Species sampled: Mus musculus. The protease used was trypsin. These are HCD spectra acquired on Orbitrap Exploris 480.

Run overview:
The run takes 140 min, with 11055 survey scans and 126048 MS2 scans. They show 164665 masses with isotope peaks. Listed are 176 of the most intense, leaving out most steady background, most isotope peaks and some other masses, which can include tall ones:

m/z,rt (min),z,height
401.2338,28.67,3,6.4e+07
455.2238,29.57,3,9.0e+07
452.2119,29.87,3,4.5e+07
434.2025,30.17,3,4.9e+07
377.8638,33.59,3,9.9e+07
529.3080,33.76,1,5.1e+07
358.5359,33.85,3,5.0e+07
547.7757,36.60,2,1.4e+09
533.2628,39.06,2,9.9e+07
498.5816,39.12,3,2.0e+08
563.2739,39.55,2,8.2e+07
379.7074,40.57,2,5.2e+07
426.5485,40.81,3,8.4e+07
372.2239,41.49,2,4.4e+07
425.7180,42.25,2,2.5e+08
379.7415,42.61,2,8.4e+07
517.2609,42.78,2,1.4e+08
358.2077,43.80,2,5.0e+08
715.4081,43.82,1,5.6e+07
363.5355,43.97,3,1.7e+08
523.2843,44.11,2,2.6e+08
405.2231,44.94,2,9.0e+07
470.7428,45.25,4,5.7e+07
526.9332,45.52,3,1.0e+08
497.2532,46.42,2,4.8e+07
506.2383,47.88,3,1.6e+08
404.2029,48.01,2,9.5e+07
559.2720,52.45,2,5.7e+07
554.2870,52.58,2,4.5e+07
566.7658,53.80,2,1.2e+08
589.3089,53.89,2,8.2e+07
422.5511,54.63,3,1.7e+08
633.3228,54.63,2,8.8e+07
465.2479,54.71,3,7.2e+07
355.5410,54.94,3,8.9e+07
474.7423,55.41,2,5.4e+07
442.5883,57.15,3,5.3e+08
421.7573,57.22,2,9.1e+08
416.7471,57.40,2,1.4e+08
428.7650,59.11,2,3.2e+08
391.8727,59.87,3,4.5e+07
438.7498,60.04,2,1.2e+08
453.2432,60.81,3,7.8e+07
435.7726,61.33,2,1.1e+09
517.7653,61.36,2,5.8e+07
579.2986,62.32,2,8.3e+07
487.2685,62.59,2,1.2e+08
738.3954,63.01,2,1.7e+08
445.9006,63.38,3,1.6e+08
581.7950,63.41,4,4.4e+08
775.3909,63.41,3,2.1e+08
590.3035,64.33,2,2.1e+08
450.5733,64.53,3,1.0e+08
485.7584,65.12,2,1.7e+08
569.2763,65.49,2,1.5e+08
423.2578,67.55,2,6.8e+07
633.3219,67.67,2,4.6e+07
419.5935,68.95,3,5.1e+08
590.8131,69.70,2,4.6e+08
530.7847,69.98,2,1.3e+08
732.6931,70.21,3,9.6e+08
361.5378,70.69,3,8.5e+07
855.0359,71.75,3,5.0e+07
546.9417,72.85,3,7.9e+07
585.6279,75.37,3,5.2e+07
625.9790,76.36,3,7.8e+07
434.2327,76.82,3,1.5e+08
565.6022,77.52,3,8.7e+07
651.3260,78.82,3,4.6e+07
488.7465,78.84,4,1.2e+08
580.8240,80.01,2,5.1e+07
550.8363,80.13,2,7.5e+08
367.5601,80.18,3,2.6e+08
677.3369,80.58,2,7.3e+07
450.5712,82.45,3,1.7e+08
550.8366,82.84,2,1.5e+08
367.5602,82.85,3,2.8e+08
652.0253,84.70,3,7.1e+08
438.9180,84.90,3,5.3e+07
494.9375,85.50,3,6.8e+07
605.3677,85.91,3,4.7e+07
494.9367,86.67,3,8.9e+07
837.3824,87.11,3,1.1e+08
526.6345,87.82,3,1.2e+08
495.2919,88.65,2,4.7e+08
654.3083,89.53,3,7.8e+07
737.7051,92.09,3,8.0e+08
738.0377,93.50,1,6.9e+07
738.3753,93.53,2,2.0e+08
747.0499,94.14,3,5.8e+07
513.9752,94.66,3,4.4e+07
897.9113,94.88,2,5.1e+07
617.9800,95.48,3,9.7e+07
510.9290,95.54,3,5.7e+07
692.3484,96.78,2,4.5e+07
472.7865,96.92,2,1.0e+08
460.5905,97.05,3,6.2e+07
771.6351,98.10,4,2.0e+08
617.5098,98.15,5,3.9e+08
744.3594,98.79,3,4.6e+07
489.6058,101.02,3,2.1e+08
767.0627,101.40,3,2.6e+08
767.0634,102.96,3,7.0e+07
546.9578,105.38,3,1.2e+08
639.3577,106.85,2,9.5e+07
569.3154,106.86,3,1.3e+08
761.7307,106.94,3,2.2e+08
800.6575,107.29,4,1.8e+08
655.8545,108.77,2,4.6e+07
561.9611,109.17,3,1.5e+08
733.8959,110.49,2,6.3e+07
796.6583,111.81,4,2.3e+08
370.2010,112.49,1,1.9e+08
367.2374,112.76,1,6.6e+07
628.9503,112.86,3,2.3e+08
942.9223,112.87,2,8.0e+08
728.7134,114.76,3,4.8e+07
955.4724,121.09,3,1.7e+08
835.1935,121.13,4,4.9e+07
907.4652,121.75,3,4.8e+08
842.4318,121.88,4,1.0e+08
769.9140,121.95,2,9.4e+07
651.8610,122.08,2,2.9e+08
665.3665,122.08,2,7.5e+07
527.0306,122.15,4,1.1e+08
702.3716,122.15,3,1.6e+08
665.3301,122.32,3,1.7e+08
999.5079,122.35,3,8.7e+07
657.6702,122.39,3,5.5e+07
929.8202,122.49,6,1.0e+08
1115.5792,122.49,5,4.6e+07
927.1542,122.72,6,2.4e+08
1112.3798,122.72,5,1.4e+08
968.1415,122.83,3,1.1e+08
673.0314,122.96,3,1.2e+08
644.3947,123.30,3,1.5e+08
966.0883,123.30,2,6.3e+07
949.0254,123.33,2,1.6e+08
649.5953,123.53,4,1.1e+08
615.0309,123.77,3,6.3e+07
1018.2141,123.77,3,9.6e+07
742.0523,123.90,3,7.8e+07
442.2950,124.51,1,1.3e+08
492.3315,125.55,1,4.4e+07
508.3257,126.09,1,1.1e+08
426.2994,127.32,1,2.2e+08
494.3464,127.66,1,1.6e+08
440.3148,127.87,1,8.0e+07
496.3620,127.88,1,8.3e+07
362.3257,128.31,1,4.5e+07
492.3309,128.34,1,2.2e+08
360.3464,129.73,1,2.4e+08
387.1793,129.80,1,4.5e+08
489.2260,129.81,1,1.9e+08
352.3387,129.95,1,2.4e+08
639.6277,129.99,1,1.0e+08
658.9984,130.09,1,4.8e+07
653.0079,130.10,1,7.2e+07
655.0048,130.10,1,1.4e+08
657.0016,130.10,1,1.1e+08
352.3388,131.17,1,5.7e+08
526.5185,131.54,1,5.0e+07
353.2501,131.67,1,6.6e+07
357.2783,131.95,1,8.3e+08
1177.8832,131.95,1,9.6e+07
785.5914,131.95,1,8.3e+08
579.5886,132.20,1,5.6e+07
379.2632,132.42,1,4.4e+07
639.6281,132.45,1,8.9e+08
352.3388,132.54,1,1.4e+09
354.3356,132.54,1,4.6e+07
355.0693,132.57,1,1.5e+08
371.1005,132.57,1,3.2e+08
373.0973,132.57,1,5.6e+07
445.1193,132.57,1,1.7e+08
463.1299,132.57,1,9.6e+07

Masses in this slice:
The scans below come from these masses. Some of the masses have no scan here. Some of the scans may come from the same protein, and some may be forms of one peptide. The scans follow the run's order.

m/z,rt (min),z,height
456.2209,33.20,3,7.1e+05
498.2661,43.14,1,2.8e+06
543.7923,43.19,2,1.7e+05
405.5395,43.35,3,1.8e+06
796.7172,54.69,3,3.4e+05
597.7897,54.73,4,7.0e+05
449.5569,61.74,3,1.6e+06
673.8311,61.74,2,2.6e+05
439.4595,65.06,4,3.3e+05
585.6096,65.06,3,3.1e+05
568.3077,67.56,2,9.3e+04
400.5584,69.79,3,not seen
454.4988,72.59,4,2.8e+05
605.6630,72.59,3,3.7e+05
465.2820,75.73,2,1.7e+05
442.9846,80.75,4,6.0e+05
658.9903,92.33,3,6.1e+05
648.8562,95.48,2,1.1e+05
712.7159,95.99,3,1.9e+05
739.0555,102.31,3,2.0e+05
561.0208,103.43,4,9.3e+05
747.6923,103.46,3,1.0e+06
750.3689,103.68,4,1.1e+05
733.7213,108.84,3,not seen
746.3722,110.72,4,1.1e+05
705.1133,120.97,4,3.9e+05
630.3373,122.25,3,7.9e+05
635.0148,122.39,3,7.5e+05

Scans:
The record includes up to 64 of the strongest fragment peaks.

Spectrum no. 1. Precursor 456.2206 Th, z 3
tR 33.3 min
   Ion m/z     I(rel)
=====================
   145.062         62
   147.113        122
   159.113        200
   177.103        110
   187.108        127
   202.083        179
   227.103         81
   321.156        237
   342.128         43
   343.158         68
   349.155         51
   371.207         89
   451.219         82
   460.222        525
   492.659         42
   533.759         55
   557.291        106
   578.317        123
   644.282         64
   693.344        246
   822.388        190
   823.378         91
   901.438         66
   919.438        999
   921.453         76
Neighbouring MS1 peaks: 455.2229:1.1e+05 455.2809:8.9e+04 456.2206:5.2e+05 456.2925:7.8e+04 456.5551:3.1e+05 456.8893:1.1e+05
Annotated peaks:
m/z 147.113: y1
m/z 578.317: y5
m/z 693.344: y6
m/z 822.388: y7
m/z 919.438: y8
m/z 460.222: y8++
m/z 533.759: y9++
m/z 187.108: b2
m/z 901.438: y8-H2O
m/z 451.219: y8-H2O++
m/z 159.113: a2
m/z 145.062: int. SG
m/z 202.083: int. SGG
m/z 227.103: int. PE
m/z 342.128: int. PED
Suggested sequence: VSGGFPEDSSKEK (very strong, 99%)
Source protein: Syntaxin-7 (Stx7, O70439)

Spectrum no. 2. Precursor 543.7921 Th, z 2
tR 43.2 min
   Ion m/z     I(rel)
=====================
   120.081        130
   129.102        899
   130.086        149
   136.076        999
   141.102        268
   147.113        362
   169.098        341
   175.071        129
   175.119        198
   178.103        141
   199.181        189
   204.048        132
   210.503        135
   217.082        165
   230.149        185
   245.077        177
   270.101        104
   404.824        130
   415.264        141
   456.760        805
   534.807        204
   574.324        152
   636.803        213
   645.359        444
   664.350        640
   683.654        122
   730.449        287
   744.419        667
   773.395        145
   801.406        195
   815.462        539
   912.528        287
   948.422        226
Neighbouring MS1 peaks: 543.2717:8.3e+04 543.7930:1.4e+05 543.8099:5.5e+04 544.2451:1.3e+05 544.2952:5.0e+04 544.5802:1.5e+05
Annotated peaks:
m/z 147.113: y1
m/z 574.324: y5
m/z 645.359: y6
m/z 744.419: y7
m/z 815.462: y8
m/z 912.528: y9
m/z 456.760: y9++
m/z 175.071: b2
m/z 129.102: y1-H2O
m/z 130.086: y1-NH3
Suggested sequence: SSPAVAQGLEK (very strong, 99%)
Source protein: Beta-galactosidase-1-like protein (Glb1l, Q8VC60)

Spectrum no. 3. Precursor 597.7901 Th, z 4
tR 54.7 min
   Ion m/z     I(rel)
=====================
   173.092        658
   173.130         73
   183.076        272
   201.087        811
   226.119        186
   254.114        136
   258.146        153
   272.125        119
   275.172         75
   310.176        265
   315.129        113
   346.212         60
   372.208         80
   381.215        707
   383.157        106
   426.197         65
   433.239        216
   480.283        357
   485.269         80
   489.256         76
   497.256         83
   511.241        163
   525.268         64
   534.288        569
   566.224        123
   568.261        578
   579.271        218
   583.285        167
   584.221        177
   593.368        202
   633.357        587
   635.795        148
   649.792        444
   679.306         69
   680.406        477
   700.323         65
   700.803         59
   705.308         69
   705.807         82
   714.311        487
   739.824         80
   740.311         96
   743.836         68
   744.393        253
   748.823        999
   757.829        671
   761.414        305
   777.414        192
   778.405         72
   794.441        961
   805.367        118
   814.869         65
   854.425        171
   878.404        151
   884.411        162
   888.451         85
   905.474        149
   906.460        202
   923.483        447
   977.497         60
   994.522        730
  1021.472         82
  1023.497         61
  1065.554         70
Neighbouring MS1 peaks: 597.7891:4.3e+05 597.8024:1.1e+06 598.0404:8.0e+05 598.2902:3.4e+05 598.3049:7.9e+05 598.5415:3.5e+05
Annotated peaks:
m/z 275.172: y2
m/z 346.212: y3
m/z 433.239: y4
m/z 534.288: y5
m/z 633.357: y6
m/z 761.414: y7
m/z 381.215: y7++
m/z 583.285: b5
m/z 884.411: b8
m/z 1021.472: b9
m/z 511.241: b9++
m/z 568.261: b10++
m/z 649.792: b11++
m/z 714.311: b12++
m/z 757.829: b13++
m/z 878.404: b15++
m/z 258.146: y2-NH3
m/z 744.393: y7-NH3
m/z 372.208: y7-H2O++
m/z 705.308: b12-H2O++
m/z 705.807: b12-NH3++
m/z 748.823: b13-H2O++
m/z 805.367: b14-H2O++
Suggested sequence: RAPEEVSDHNYESIQVTSAQK (very strong, 99%)
Source protein: Delta(3,5)-Delta(2,4)-dienoyl-CoA isomerase, mitochondrial (Ech1, O35459)
Probable second peptide in the scan: EAAENSLVAYK (2+), giving b2 201.087, b3 272.125, y2 310.176, y4 480.283, y5 593.368, y7 794.441, y8 923.483, y9 994.522, y10 1065.554

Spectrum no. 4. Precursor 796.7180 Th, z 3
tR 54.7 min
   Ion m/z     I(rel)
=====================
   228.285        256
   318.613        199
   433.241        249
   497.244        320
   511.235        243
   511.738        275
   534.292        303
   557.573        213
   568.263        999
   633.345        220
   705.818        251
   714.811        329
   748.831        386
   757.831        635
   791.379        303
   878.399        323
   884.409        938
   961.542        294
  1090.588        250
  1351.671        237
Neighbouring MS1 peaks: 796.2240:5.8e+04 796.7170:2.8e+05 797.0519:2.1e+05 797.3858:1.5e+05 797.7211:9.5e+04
Same neutral mass as scan 3, at another charge and at about the same time. Shared peaks include that scan's b8, b9++, b10++, b13++, b15++, y4, y5 and y6.
Annotated peaks:
m/z 433.241: y4
m/z 534.292: y5
m/z 633.345: y6
m/z 961.542: y9
m/z 1090.588: y10
m/z 884.409: b8
m/z 511.235: b9++
m/z 568.263: b10++
m/z 757.831: b13++
m/z 878.399: b15++
m/z 748.831: b13-H2O++
m/z 511.738: b9++ 13C
Suggested sequence: RAPEEVSDHNYESIQVTSAQK (strong, 90%)
Source protein: Delta(3,5)-Delta(2,4)-dienoyl-CoA isomerase, mitochondrial (Ech1, O35459)

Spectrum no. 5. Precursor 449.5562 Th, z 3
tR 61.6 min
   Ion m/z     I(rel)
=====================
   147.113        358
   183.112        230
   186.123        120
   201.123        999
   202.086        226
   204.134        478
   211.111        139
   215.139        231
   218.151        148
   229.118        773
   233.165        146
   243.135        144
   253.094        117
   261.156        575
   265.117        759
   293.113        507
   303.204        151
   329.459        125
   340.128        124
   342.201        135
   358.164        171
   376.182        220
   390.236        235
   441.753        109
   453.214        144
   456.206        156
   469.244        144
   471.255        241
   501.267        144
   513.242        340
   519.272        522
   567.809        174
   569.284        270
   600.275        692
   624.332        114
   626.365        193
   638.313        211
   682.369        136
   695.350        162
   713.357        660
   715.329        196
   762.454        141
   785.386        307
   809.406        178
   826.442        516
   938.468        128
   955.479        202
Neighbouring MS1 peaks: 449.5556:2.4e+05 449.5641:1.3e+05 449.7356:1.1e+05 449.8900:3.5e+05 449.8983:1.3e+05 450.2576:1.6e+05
Annotated peaks:
m/z 147.113: y1
m/z 261.156: y2
m/z 376.182: y3
m/z 513.242: y4
m/z 600.275: y5
m/z 713.357: y6
m/z 826.442: y7
m/z 955.479: y8
m/z 293.113: b2
m/z 695.350: y6-H2O
m/z 469.244: y8-H2O++
m/z 519.272: y9-NH3++
m/z 265.117: a2
m/z 183.112: int. LS-H2O
m/z 201.123: int. LS
m/z 215.139: int. EI-CO
m/z 229.118: int. EV
m/z 243.135: int. EI
m/z 253.094: int. HD
m/z 340.128: int. SHD
m/z 342.201: int. VEI
m/z 358.164: int. EVE
Suggested sequence: YEVEILSHDNK (very strong, 99%)
Source protein: Delta(14)-sterol reductase LBR (Lbr, Q3U9G9)

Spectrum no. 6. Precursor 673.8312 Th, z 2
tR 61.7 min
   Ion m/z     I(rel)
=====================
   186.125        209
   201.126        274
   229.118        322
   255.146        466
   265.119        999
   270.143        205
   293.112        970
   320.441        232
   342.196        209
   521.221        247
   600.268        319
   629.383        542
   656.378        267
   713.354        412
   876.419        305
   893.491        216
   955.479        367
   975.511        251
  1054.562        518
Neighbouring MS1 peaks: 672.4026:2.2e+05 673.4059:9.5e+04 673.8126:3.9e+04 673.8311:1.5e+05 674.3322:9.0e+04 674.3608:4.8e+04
The same neutral mass as scan 5, in a different charge state and at about the same time. Recurring here: that scan's b2, y5, y6 and y8.
Annotated peaks:
m/z 600.268: y5
m/z 713.354: y6
m/z 955.479: y8
m/z 293.112: b2
m/z 521.221: b4
m/z 265.119: a2
m/z 229.118: int. EV
Suggested sequence: YEVEILSHDNK (very strong, 99%)
Source protein: Delta(14)-sterol reductase LBR (Lbr, Q3U9G9)

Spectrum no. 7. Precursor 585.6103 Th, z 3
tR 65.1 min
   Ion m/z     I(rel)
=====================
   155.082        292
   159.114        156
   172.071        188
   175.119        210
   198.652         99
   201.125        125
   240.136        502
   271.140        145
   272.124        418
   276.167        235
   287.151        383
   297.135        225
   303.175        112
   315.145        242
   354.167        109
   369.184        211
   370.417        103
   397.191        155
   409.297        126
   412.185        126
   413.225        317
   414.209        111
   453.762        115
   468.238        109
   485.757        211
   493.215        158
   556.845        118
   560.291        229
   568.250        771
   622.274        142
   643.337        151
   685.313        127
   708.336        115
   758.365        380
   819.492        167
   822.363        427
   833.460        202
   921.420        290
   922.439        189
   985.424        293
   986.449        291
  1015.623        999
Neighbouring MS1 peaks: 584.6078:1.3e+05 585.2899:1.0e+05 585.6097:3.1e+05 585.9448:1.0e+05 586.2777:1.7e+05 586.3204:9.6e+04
Annotated peaks:
m/z 175.119: y1
m/z 276.167: y2
m/z 413.225: y3
m/z 560.291: y4
m/z 354.167: y5++
m/z 822.363: y6
m/z 985.424: y7
m/z 493.215: y7++
m/z 921.420: y7-CH4SO
m/z 240.136: b2-H2O
m/z 468.238: b4-H2O
m/z 271.140: int. VGN
Suggested sequence: EKEVGNLYDM[Oxidation]FHTR (very strong, 99%)
Source protein: Deoxynucleoside triphosphate triphosphohydrolase SAMHD1 (Samhd1, Q60710)

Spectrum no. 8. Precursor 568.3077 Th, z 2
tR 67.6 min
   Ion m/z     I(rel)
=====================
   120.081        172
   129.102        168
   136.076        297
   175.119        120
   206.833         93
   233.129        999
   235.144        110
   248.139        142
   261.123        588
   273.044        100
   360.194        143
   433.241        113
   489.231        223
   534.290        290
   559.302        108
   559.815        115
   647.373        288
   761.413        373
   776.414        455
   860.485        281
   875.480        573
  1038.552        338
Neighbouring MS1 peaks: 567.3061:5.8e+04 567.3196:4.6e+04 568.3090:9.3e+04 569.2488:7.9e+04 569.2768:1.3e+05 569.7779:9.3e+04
Annotated peaks:
m/z 433.241: y5
m/z 534.290: y6
m/z 647.373: y7
m/z 776.414: y8
m/z 875.480: y9
m/z 1038.552: y10
m/z 261.123: b2
m/z 360.194: b3
m/z 489.231: b4
m/z 129.102: y1-H2O
m/z 233.129: a2
m/z 559.302: precursor-H2O++
m/z 136.076: Imm-Y
Suggested sequence: PYVEITGTAGK (strong, 90%)
Source protein: Deoxynucleoside triphosphate triphosphohydrolase SAMHD1 (Samhd1, Q60710)

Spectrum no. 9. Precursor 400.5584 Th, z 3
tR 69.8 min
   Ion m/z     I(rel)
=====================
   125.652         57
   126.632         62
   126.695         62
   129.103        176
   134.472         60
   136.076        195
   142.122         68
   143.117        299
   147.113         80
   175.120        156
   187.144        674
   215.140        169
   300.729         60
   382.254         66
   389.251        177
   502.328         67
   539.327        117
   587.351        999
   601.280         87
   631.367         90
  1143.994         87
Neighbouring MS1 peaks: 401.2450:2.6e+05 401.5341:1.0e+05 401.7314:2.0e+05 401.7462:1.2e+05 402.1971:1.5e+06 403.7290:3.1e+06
Annotated peaks:
m/z 175.120: y1
m/z 389.251: y3
m/z 502.328: y4
m/z 601.280: b5
Suggested sequence: KDELDPLLTR (strong, 90%)
Source protein: Pre-mRNA-splicing factor CWC22 homolog (Cwc22, Q8C5N3)

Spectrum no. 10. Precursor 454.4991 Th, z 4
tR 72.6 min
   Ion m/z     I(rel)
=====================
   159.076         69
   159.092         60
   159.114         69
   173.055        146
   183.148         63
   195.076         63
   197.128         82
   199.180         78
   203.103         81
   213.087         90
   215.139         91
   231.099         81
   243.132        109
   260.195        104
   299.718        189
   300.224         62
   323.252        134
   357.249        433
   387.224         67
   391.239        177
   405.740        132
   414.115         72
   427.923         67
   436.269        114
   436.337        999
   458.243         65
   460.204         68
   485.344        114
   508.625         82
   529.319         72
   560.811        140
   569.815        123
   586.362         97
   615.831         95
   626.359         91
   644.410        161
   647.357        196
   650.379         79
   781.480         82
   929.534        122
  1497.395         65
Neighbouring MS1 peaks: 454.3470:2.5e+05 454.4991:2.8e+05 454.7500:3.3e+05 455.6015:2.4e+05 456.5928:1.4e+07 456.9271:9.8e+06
Annotated peaks:
m/z 260.195: y2
m/z 357.249: y3
m/z 485.344: y4
m/z 299.718: y5++
m/z 929.534: y8
m/z 529.319: y9++
m/z 650.379: y11++
m/z 173.055: b2
m/z 460.204: int. KESD
Suggested sequence: DGTELELKESDIKPLK (very strong, 99%)
Source protein: Delta(14)-sterol reductase LBR (Lbr, Q3U9G9)

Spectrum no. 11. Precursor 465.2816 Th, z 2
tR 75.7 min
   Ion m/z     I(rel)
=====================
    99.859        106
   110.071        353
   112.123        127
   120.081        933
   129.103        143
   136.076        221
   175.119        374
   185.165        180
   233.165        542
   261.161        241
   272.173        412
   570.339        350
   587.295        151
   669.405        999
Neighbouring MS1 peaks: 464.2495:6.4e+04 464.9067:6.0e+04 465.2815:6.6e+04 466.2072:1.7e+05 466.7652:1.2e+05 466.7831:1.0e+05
Annotated peaks:
m/z 175.119: y1
m/z 272.173: y2
m/z 570.339: y5
m/z 669.405: y6
m/z 261.161: b2
m/z 233.165: a2
m/z 120.081: Imm-F
Suggested sequence: LFVGQIPR (moderate, 70%) or LFIGNLPR (very weak, 10%) or FIVLNPAR (very weak, 5%) or something else (very weak, 15%)
Source protein: CUGBP Elav-like family member 3 (Celf3, Q8CIN6) (or a close relative), if the peptide is right

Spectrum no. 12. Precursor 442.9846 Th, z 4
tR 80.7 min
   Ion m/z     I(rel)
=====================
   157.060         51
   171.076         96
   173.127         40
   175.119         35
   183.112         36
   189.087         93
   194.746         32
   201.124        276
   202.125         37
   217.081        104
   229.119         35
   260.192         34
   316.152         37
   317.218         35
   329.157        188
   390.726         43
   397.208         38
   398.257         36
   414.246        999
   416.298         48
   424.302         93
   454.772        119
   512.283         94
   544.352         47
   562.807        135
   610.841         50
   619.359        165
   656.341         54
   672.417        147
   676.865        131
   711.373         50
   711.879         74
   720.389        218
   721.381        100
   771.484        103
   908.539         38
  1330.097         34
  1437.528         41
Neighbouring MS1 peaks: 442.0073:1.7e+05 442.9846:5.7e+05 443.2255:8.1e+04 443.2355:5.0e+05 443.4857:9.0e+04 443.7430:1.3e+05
Annotated peaks:
m/z 416.298: y3
m/z 544.352: y4
m/z 672.417: y5
m/z 771.484: y6
m/z 908.539: y7
m/z 454.772: y7++
m/z 512.283: y8++
m/z 562.807: y9++
m/z 619.359: y10++
m/z 676.865: y11++
m/z 720.389: y12++
m/z 217.081: b2
m/z 610.841: y10-NH3++
m/z 711.373: y12-H2O++
m/z 711.879: y12-NH3++
m/z 189.087: a2
m/z 173.127: int. LS-CO
m/z 183.112: int. LS-H2O
m/z 201.124: int. LS
m/z 229.119: int. DL
m/z 316.152: int. DLS
m/z 202.125: int. LS 13C
Suggested sequence: TDLSDLTDHVQQLRK (very strong, 99%)
Source protein: C-type lectin domain family 10 member A (Clec10a, P49300)

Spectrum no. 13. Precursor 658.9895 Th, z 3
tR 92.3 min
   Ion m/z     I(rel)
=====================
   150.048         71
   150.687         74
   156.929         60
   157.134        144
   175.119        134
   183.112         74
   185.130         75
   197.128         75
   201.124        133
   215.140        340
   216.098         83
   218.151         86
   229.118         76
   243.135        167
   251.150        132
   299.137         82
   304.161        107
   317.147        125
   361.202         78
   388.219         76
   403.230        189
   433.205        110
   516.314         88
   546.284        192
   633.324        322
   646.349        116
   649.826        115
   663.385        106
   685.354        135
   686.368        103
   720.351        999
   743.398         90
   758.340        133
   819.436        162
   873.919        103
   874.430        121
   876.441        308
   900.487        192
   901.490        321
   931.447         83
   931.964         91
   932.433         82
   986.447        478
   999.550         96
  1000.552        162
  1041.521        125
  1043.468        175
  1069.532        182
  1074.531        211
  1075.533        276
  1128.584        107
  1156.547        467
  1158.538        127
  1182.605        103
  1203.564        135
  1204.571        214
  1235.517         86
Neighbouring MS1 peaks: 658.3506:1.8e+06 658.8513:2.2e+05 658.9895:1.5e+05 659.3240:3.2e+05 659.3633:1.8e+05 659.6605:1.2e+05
Annotated peaks:
m/z 175.119: y1
m/z 304.161: y2
m/z 433.205: y3
m/z 546.284: y4
m/z 633.324: y5
m/z 720.351: y6
m/z 819.436: y7
m/z 876.441: y8
m/z 873.919: y15++
m/z 931.447: y16++
m/z 229.118: b2
m/z 986.447: b8
m/z 1156.547: b10
m/z 201.124: a2
Suggested sequence: LDEDRLEDLGVSSLEER (very strong, 99%)
Source protein: Deoxynucleoside triphosphate triphosphohydrolase SAMHD1 (Samhd1, Q60710)

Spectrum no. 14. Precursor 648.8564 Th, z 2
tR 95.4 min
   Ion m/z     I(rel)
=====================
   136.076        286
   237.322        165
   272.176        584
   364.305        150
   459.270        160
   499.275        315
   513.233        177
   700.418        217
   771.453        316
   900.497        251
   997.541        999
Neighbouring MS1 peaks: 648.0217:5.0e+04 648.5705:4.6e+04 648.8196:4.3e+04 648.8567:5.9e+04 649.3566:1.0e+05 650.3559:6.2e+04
Annotated peaks:
m/z 459.270: y5
m/z 700.418: y7
m/z 771.453: y8
m/z 900.497: y9
m/z 997.541: y10
m/z 499.275: y10++
m/z 272.176: a2
Suggested sequence: WIPEAQILGGGR (strong, 90%)
Source protein: Myotubularin-related protein 12 (Mtmr12, Q80TA6)

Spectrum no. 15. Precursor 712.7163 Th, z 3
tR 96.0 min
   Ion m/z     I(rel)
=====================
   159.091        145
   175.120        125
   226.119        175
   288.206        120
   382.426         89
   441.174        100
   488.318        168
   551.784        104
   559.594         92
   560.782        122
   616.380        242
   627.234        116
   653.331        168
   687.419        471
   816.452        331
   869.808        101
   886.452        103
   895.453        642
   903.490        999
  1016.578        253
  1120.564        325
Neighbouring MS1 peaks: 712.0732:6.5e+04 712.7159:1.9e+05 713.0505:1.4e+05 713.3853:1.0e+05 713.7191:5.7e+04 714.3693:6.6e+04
Annotated peaks:
m/z 175.120: y1
m/z 288.206: y2
m/z 488.318: y4
m/z 616.380: y5
m/z 687.419: y6
m/z 816.452: y7
m/z 903.490: y8
m/z 1016.578: y9
m/z 895.453: b8
m/z 1120.564: b10
m/z 560.782: b10++
m/z 886.452: y8-NH3
m/z 551.784: b10-H2O++
m/z 226.119: int. PQ
m/z 441.174: int. HSTD
Suggested sequence: LEVLHSTDPQLSEAQSILR (very strong, 99%)
Source protein: Deoxynucleoside triphosphate triphosphohydrolase SAMHD1 (Samhd1, Q60710)

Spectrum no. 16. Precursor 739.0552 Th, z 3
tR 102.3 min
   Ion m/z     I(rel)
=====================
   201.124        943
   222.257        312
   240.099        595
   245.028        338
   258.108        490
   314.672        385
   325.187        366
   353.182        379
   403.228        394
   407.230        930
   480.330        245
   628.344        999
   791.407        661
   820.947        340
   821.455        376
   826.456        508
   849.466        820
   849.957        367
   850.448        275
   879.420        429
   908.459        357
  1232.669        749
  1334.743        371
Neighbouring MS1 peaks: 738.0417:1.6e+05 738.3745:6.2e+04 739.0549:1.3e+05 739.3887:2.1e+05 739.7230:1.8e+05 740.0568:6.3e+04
Annotated peaks:
m/z 407.230: y3
m/z 908.459: y7
m/z 1232.669: y10
m/z 820.947: y14++
m/z 849.466: y15++
m/z 258.108: b2
m/z 240.099: b2-H2O
m/z 353.182: b3-H2O
m/z 201.124: int. SL
m/z 821.455: y14++ 13C
Suggested sequence: EQIM[Oxidation]GPPITPVKDSLWPYK (strong, 90%)
Source protein: Deoxynucleoside triphosphate triphosphohydrolase SAMHD1 (Samhd1, Q60710)

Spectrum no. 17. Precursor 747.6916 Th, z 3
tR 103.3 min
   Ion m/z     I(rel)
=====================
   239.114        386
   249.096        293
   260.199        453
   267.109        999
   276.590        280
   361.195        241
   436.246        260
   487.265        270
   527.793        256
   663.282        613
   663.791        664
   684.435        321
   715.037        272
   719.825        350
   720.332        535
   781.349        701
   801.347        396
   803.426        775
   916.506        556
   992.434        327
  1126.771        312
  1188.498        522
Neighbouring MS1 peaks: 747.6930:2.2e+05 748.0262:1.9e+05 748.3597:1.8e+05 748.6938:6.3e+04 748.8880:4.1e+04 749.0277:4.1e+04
Annotated peaks:
m/z 260.199: y2
m/z 803.426: y7
m/z 916.506: y8
m/z 267.109: b2
m/z 781.349: b7
m/z 1188.498: b10
m/z 663.282: b11++
m/z 719.825: b12++
m/z 249.096: b2-H2O
m/z 239.114: a2
m/z 720.332: b12++ 13C
Suggested sequence: HEQGSIEMFEHLVNSNELK (strong, 90%)
Source protein: Deoxynucleoside triphosphate triphosphohydrolase SAMHD1 (Samhd1, Q60710)

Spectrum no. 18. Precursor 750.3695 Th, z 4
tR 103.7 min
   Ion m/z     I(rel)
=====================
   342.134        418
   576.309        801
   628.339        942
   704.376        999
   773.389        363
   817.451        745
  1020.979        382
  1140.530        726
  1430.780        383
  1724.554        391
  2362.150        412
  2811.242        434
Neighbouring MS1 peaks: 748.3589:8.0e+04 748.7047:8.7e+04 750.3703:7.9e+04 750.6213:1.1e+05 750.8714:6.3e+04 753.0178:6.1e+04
Annotated peaks:
m/z 576.309: y6
m/z 704.376: y7
m/z 817.451: y8
m/z 1430.780: y14
m/z 1140.530: b10
Suggested sequence: GLTM[Oxidation]LDHEQVSPEDPGAQFLIQTGSVGR (weak, 60%) or something else (weak, 40%)
Source protein: SUMO-activating enzyme subunit 1 (Sae1, Q9R1T2), if the peptide is right

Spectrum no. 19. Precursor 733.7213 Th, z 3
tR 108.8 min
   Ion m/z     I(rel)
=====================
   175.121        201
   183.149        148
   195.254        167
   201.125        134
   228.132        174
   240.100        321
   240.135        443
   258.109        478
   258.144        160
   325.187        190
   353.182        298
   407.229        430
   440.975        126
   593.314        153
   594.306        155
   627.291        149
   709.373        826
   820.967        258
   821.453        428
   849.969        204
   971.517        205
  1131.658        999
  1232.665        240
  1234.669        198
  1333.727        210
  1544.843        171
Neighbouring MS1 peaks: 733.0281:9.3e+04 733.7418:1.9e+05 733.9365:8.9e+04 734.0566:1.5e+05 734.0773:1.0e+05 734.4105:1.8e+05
Against scan 16, this peptide measures about 16.00 Da lighter. Shared peaks include scan 16's b2, y3 and y10.
Annotated peaks:
m/z 407.229: y3
m/z 593.314: y4
m/z 1232.665: y10
m/z 1333.727: y11
m/z 820.967: y14++
m/z 971.517: y17++
m/z 258.109: b2
m/z 240.100: b2-H2O
m/z 353.182: b3-H2O
Suggested sequence: EQIMGPPITPVKDSLWPYK (strong, 90%)
Source protein: Deoxynucleoside triphosphate triphosphohydrolase SAMHD1 (Samhd1, Q60710)

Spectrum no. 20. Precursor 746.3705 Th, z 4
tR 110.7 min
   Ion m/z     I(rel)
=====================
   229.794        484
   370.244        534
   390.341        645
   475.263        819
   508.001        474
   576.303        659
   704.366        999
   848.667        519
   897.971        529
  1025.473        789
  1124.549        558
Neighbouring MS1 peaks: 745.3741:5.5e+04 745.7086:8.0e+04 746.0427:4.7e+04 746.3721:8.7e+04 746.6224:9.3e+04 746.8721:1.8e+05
Annotated peaks:
m/z 475.263: y5
m/z 576.303: y6
m/z 704.366: y7
m/z 1025.473: b9
m/z 1124.549: b10
Suggested sequence: GLTMLDHEQVSPEDPGAQFLIQTGSVGR (weak, 60%) or something else (weak, 40%)
Source protein: SUMO-activating enzyme subunit 1 (Sae1, Q9R1T2), if the peptide is right

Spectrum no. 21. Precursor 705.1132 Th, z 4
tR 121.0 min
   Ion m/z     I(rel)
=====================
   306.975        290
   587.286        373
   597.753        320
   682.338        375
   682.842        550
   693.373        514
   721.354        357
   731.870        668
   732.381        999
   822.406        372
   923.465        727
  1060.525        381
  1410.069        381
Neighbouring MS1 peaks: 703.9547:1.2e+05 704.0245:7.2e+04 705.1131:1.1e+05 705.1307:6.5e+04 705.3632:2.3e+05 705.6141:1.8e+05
Annotated peaks:
m/z 693.373: y6
m/z 822.406: y7
m/z 923.465: y8
m/z 1060.525: y9
m/z 682.338: y12++
m/z 731.870: y13++
m/z 721.354: b7
m/z 682.842: y12++ 13C
Suggested sequence: AVNAHVELGYSTLVGVFHTEYGALNR (strong, 90%)
Source protein: Protein NipSnap homolog 3B (Nipsnap3b, Q9CQE1)

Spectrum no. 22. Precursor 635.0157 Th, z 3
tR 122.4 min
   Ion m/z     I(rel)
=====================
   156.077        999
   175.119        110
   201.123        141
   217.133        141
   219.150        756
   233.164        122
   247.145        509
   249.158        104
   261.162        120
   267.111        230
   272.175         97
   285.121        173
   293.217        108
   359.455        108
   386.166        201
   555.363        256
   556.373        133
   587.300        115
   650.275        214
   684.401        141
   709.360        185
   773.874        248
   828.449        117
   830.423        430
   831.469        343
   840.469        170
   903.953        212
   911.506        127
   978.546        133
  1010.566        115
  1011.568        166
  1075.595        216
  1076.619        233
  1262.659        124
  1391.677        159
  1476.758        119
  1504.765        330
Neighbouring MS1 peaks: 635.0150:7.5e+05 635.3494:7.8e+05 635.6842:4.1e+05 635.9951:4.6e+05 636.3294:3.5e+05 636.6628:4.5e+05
Annotated peaks:
m/z 175.119: y1
m/z 272.175: y2
m/z 555.363: y5
m/z 684.401: y6
m/z 831.469: y7
m/z 978.546: y8
m/z 1075.595: y9
m/z 587.300: b5
m/z 828.449: b7
Suggested sequence: LKDETLQPFFEGLLPR (very strong, 99%)
Source protein: Pre-mRNA-splicing factor CWC22 homolog (Cwc22, Q8C5N3)

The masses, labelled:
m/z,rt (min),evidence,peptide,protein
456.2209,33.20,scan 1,VSGGFPEDSSKEK,Stx7
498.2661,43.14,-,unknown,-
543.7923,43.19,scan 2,SSPAVAQGLEK,Glb1l
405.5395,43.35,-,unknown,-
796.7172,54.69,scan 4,RAPEEVSDHNYESIQVTSAQK,Ech1
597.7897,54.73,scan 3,RAPEEVSDHNYESIQVTSAQK,Ech1
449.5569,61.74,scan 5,YEVEILSHDNK,Lbr
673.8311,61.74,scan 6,YEVEILSHDNK,Lbr
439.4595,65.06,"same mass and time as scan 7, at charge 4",EKEVGNLYDM[Oxidation]FHTR,Samhd1
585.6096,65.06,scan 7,EKEVGNLYDM[Oxidation]FHTR,Samhd1
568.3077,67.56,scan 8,PYVEITGTAGK,Samhd1
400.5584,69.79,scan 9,KDELDPLLTR,Cwc22
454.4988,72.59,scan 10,DGTELELKESDIKPLK,Lbr
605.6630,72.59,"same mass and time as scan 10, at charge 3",DGTELELKESDIKPLK,Lbr
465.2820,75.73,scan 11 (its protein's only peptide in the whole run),LFVGQIPR (uncertain),"Celf3 (or a close relative), if the peptide is right (rests on one peptide)"
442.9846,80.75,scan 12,TDLSDLTDHVQQLRK,Clec10a
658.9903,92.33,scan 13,LDEDRLEDLGVSSLEER,Samhd1
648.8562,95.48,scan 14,WIPEAQILGGGR,Mtmr12
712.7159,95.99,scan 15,LEVLHSTDPQLSEAQSILR,Samhd1
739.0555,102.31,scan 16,EQIM[Oxidation]GPPITPVKDSLWPYK,Samhd1
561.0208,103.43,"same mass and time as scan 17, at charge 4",HEQGSIEMFEHLVNSNELK,Samhd1
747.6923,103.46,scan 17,HEQGSIEMFEHLVNSNELK,Samhd1
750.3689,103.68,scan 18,GLTM[Oxidation]LDHEQVSPEDPGAQFLIQTGSVGR (uncertain),"Sae1, if the peptide is right"
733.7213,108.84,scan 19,EQIMGPPITPVKDSLWPYK,Samhd1
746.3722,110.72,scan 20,GLTMLDHEQVSPEDPGAQFLIQTGSVGR (uncertain),"Sae1, if the peptide is right"
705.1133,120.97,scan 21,AVNAHVELGYSTLVGVFHTEYGALNR,Nipsnap3b
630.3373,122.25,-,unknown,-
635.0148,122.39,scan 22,LKDETLQPFFEGLLPR,Cwc22

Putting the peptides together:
- Scans 5, 6 and 10: 2 peptides of Delta(14)-sterol reductase LBR (Lbr, Q3U9G9). These scans cover residues 23-33 and 43-58 of its 626 residues.
- Scans 7, 8, 13, 15, 16, 17 and 19: 6 peptides of Deoxynucleoside triphosphate triphosphohydrolase SAMHD1 (Samhd1, Q60710). These scans cover residues 113-129, 265-283, 302-320, 396-409, 438-448 and 471-489 of its 658 residues.
- Scans 9 and 22: 2 peptides of Pre-mRNA-splicing factor CWC22 homolog (Cwc22, Q8C5N3). These scans cover residues 117-126 and 602-617 of its 908 residues.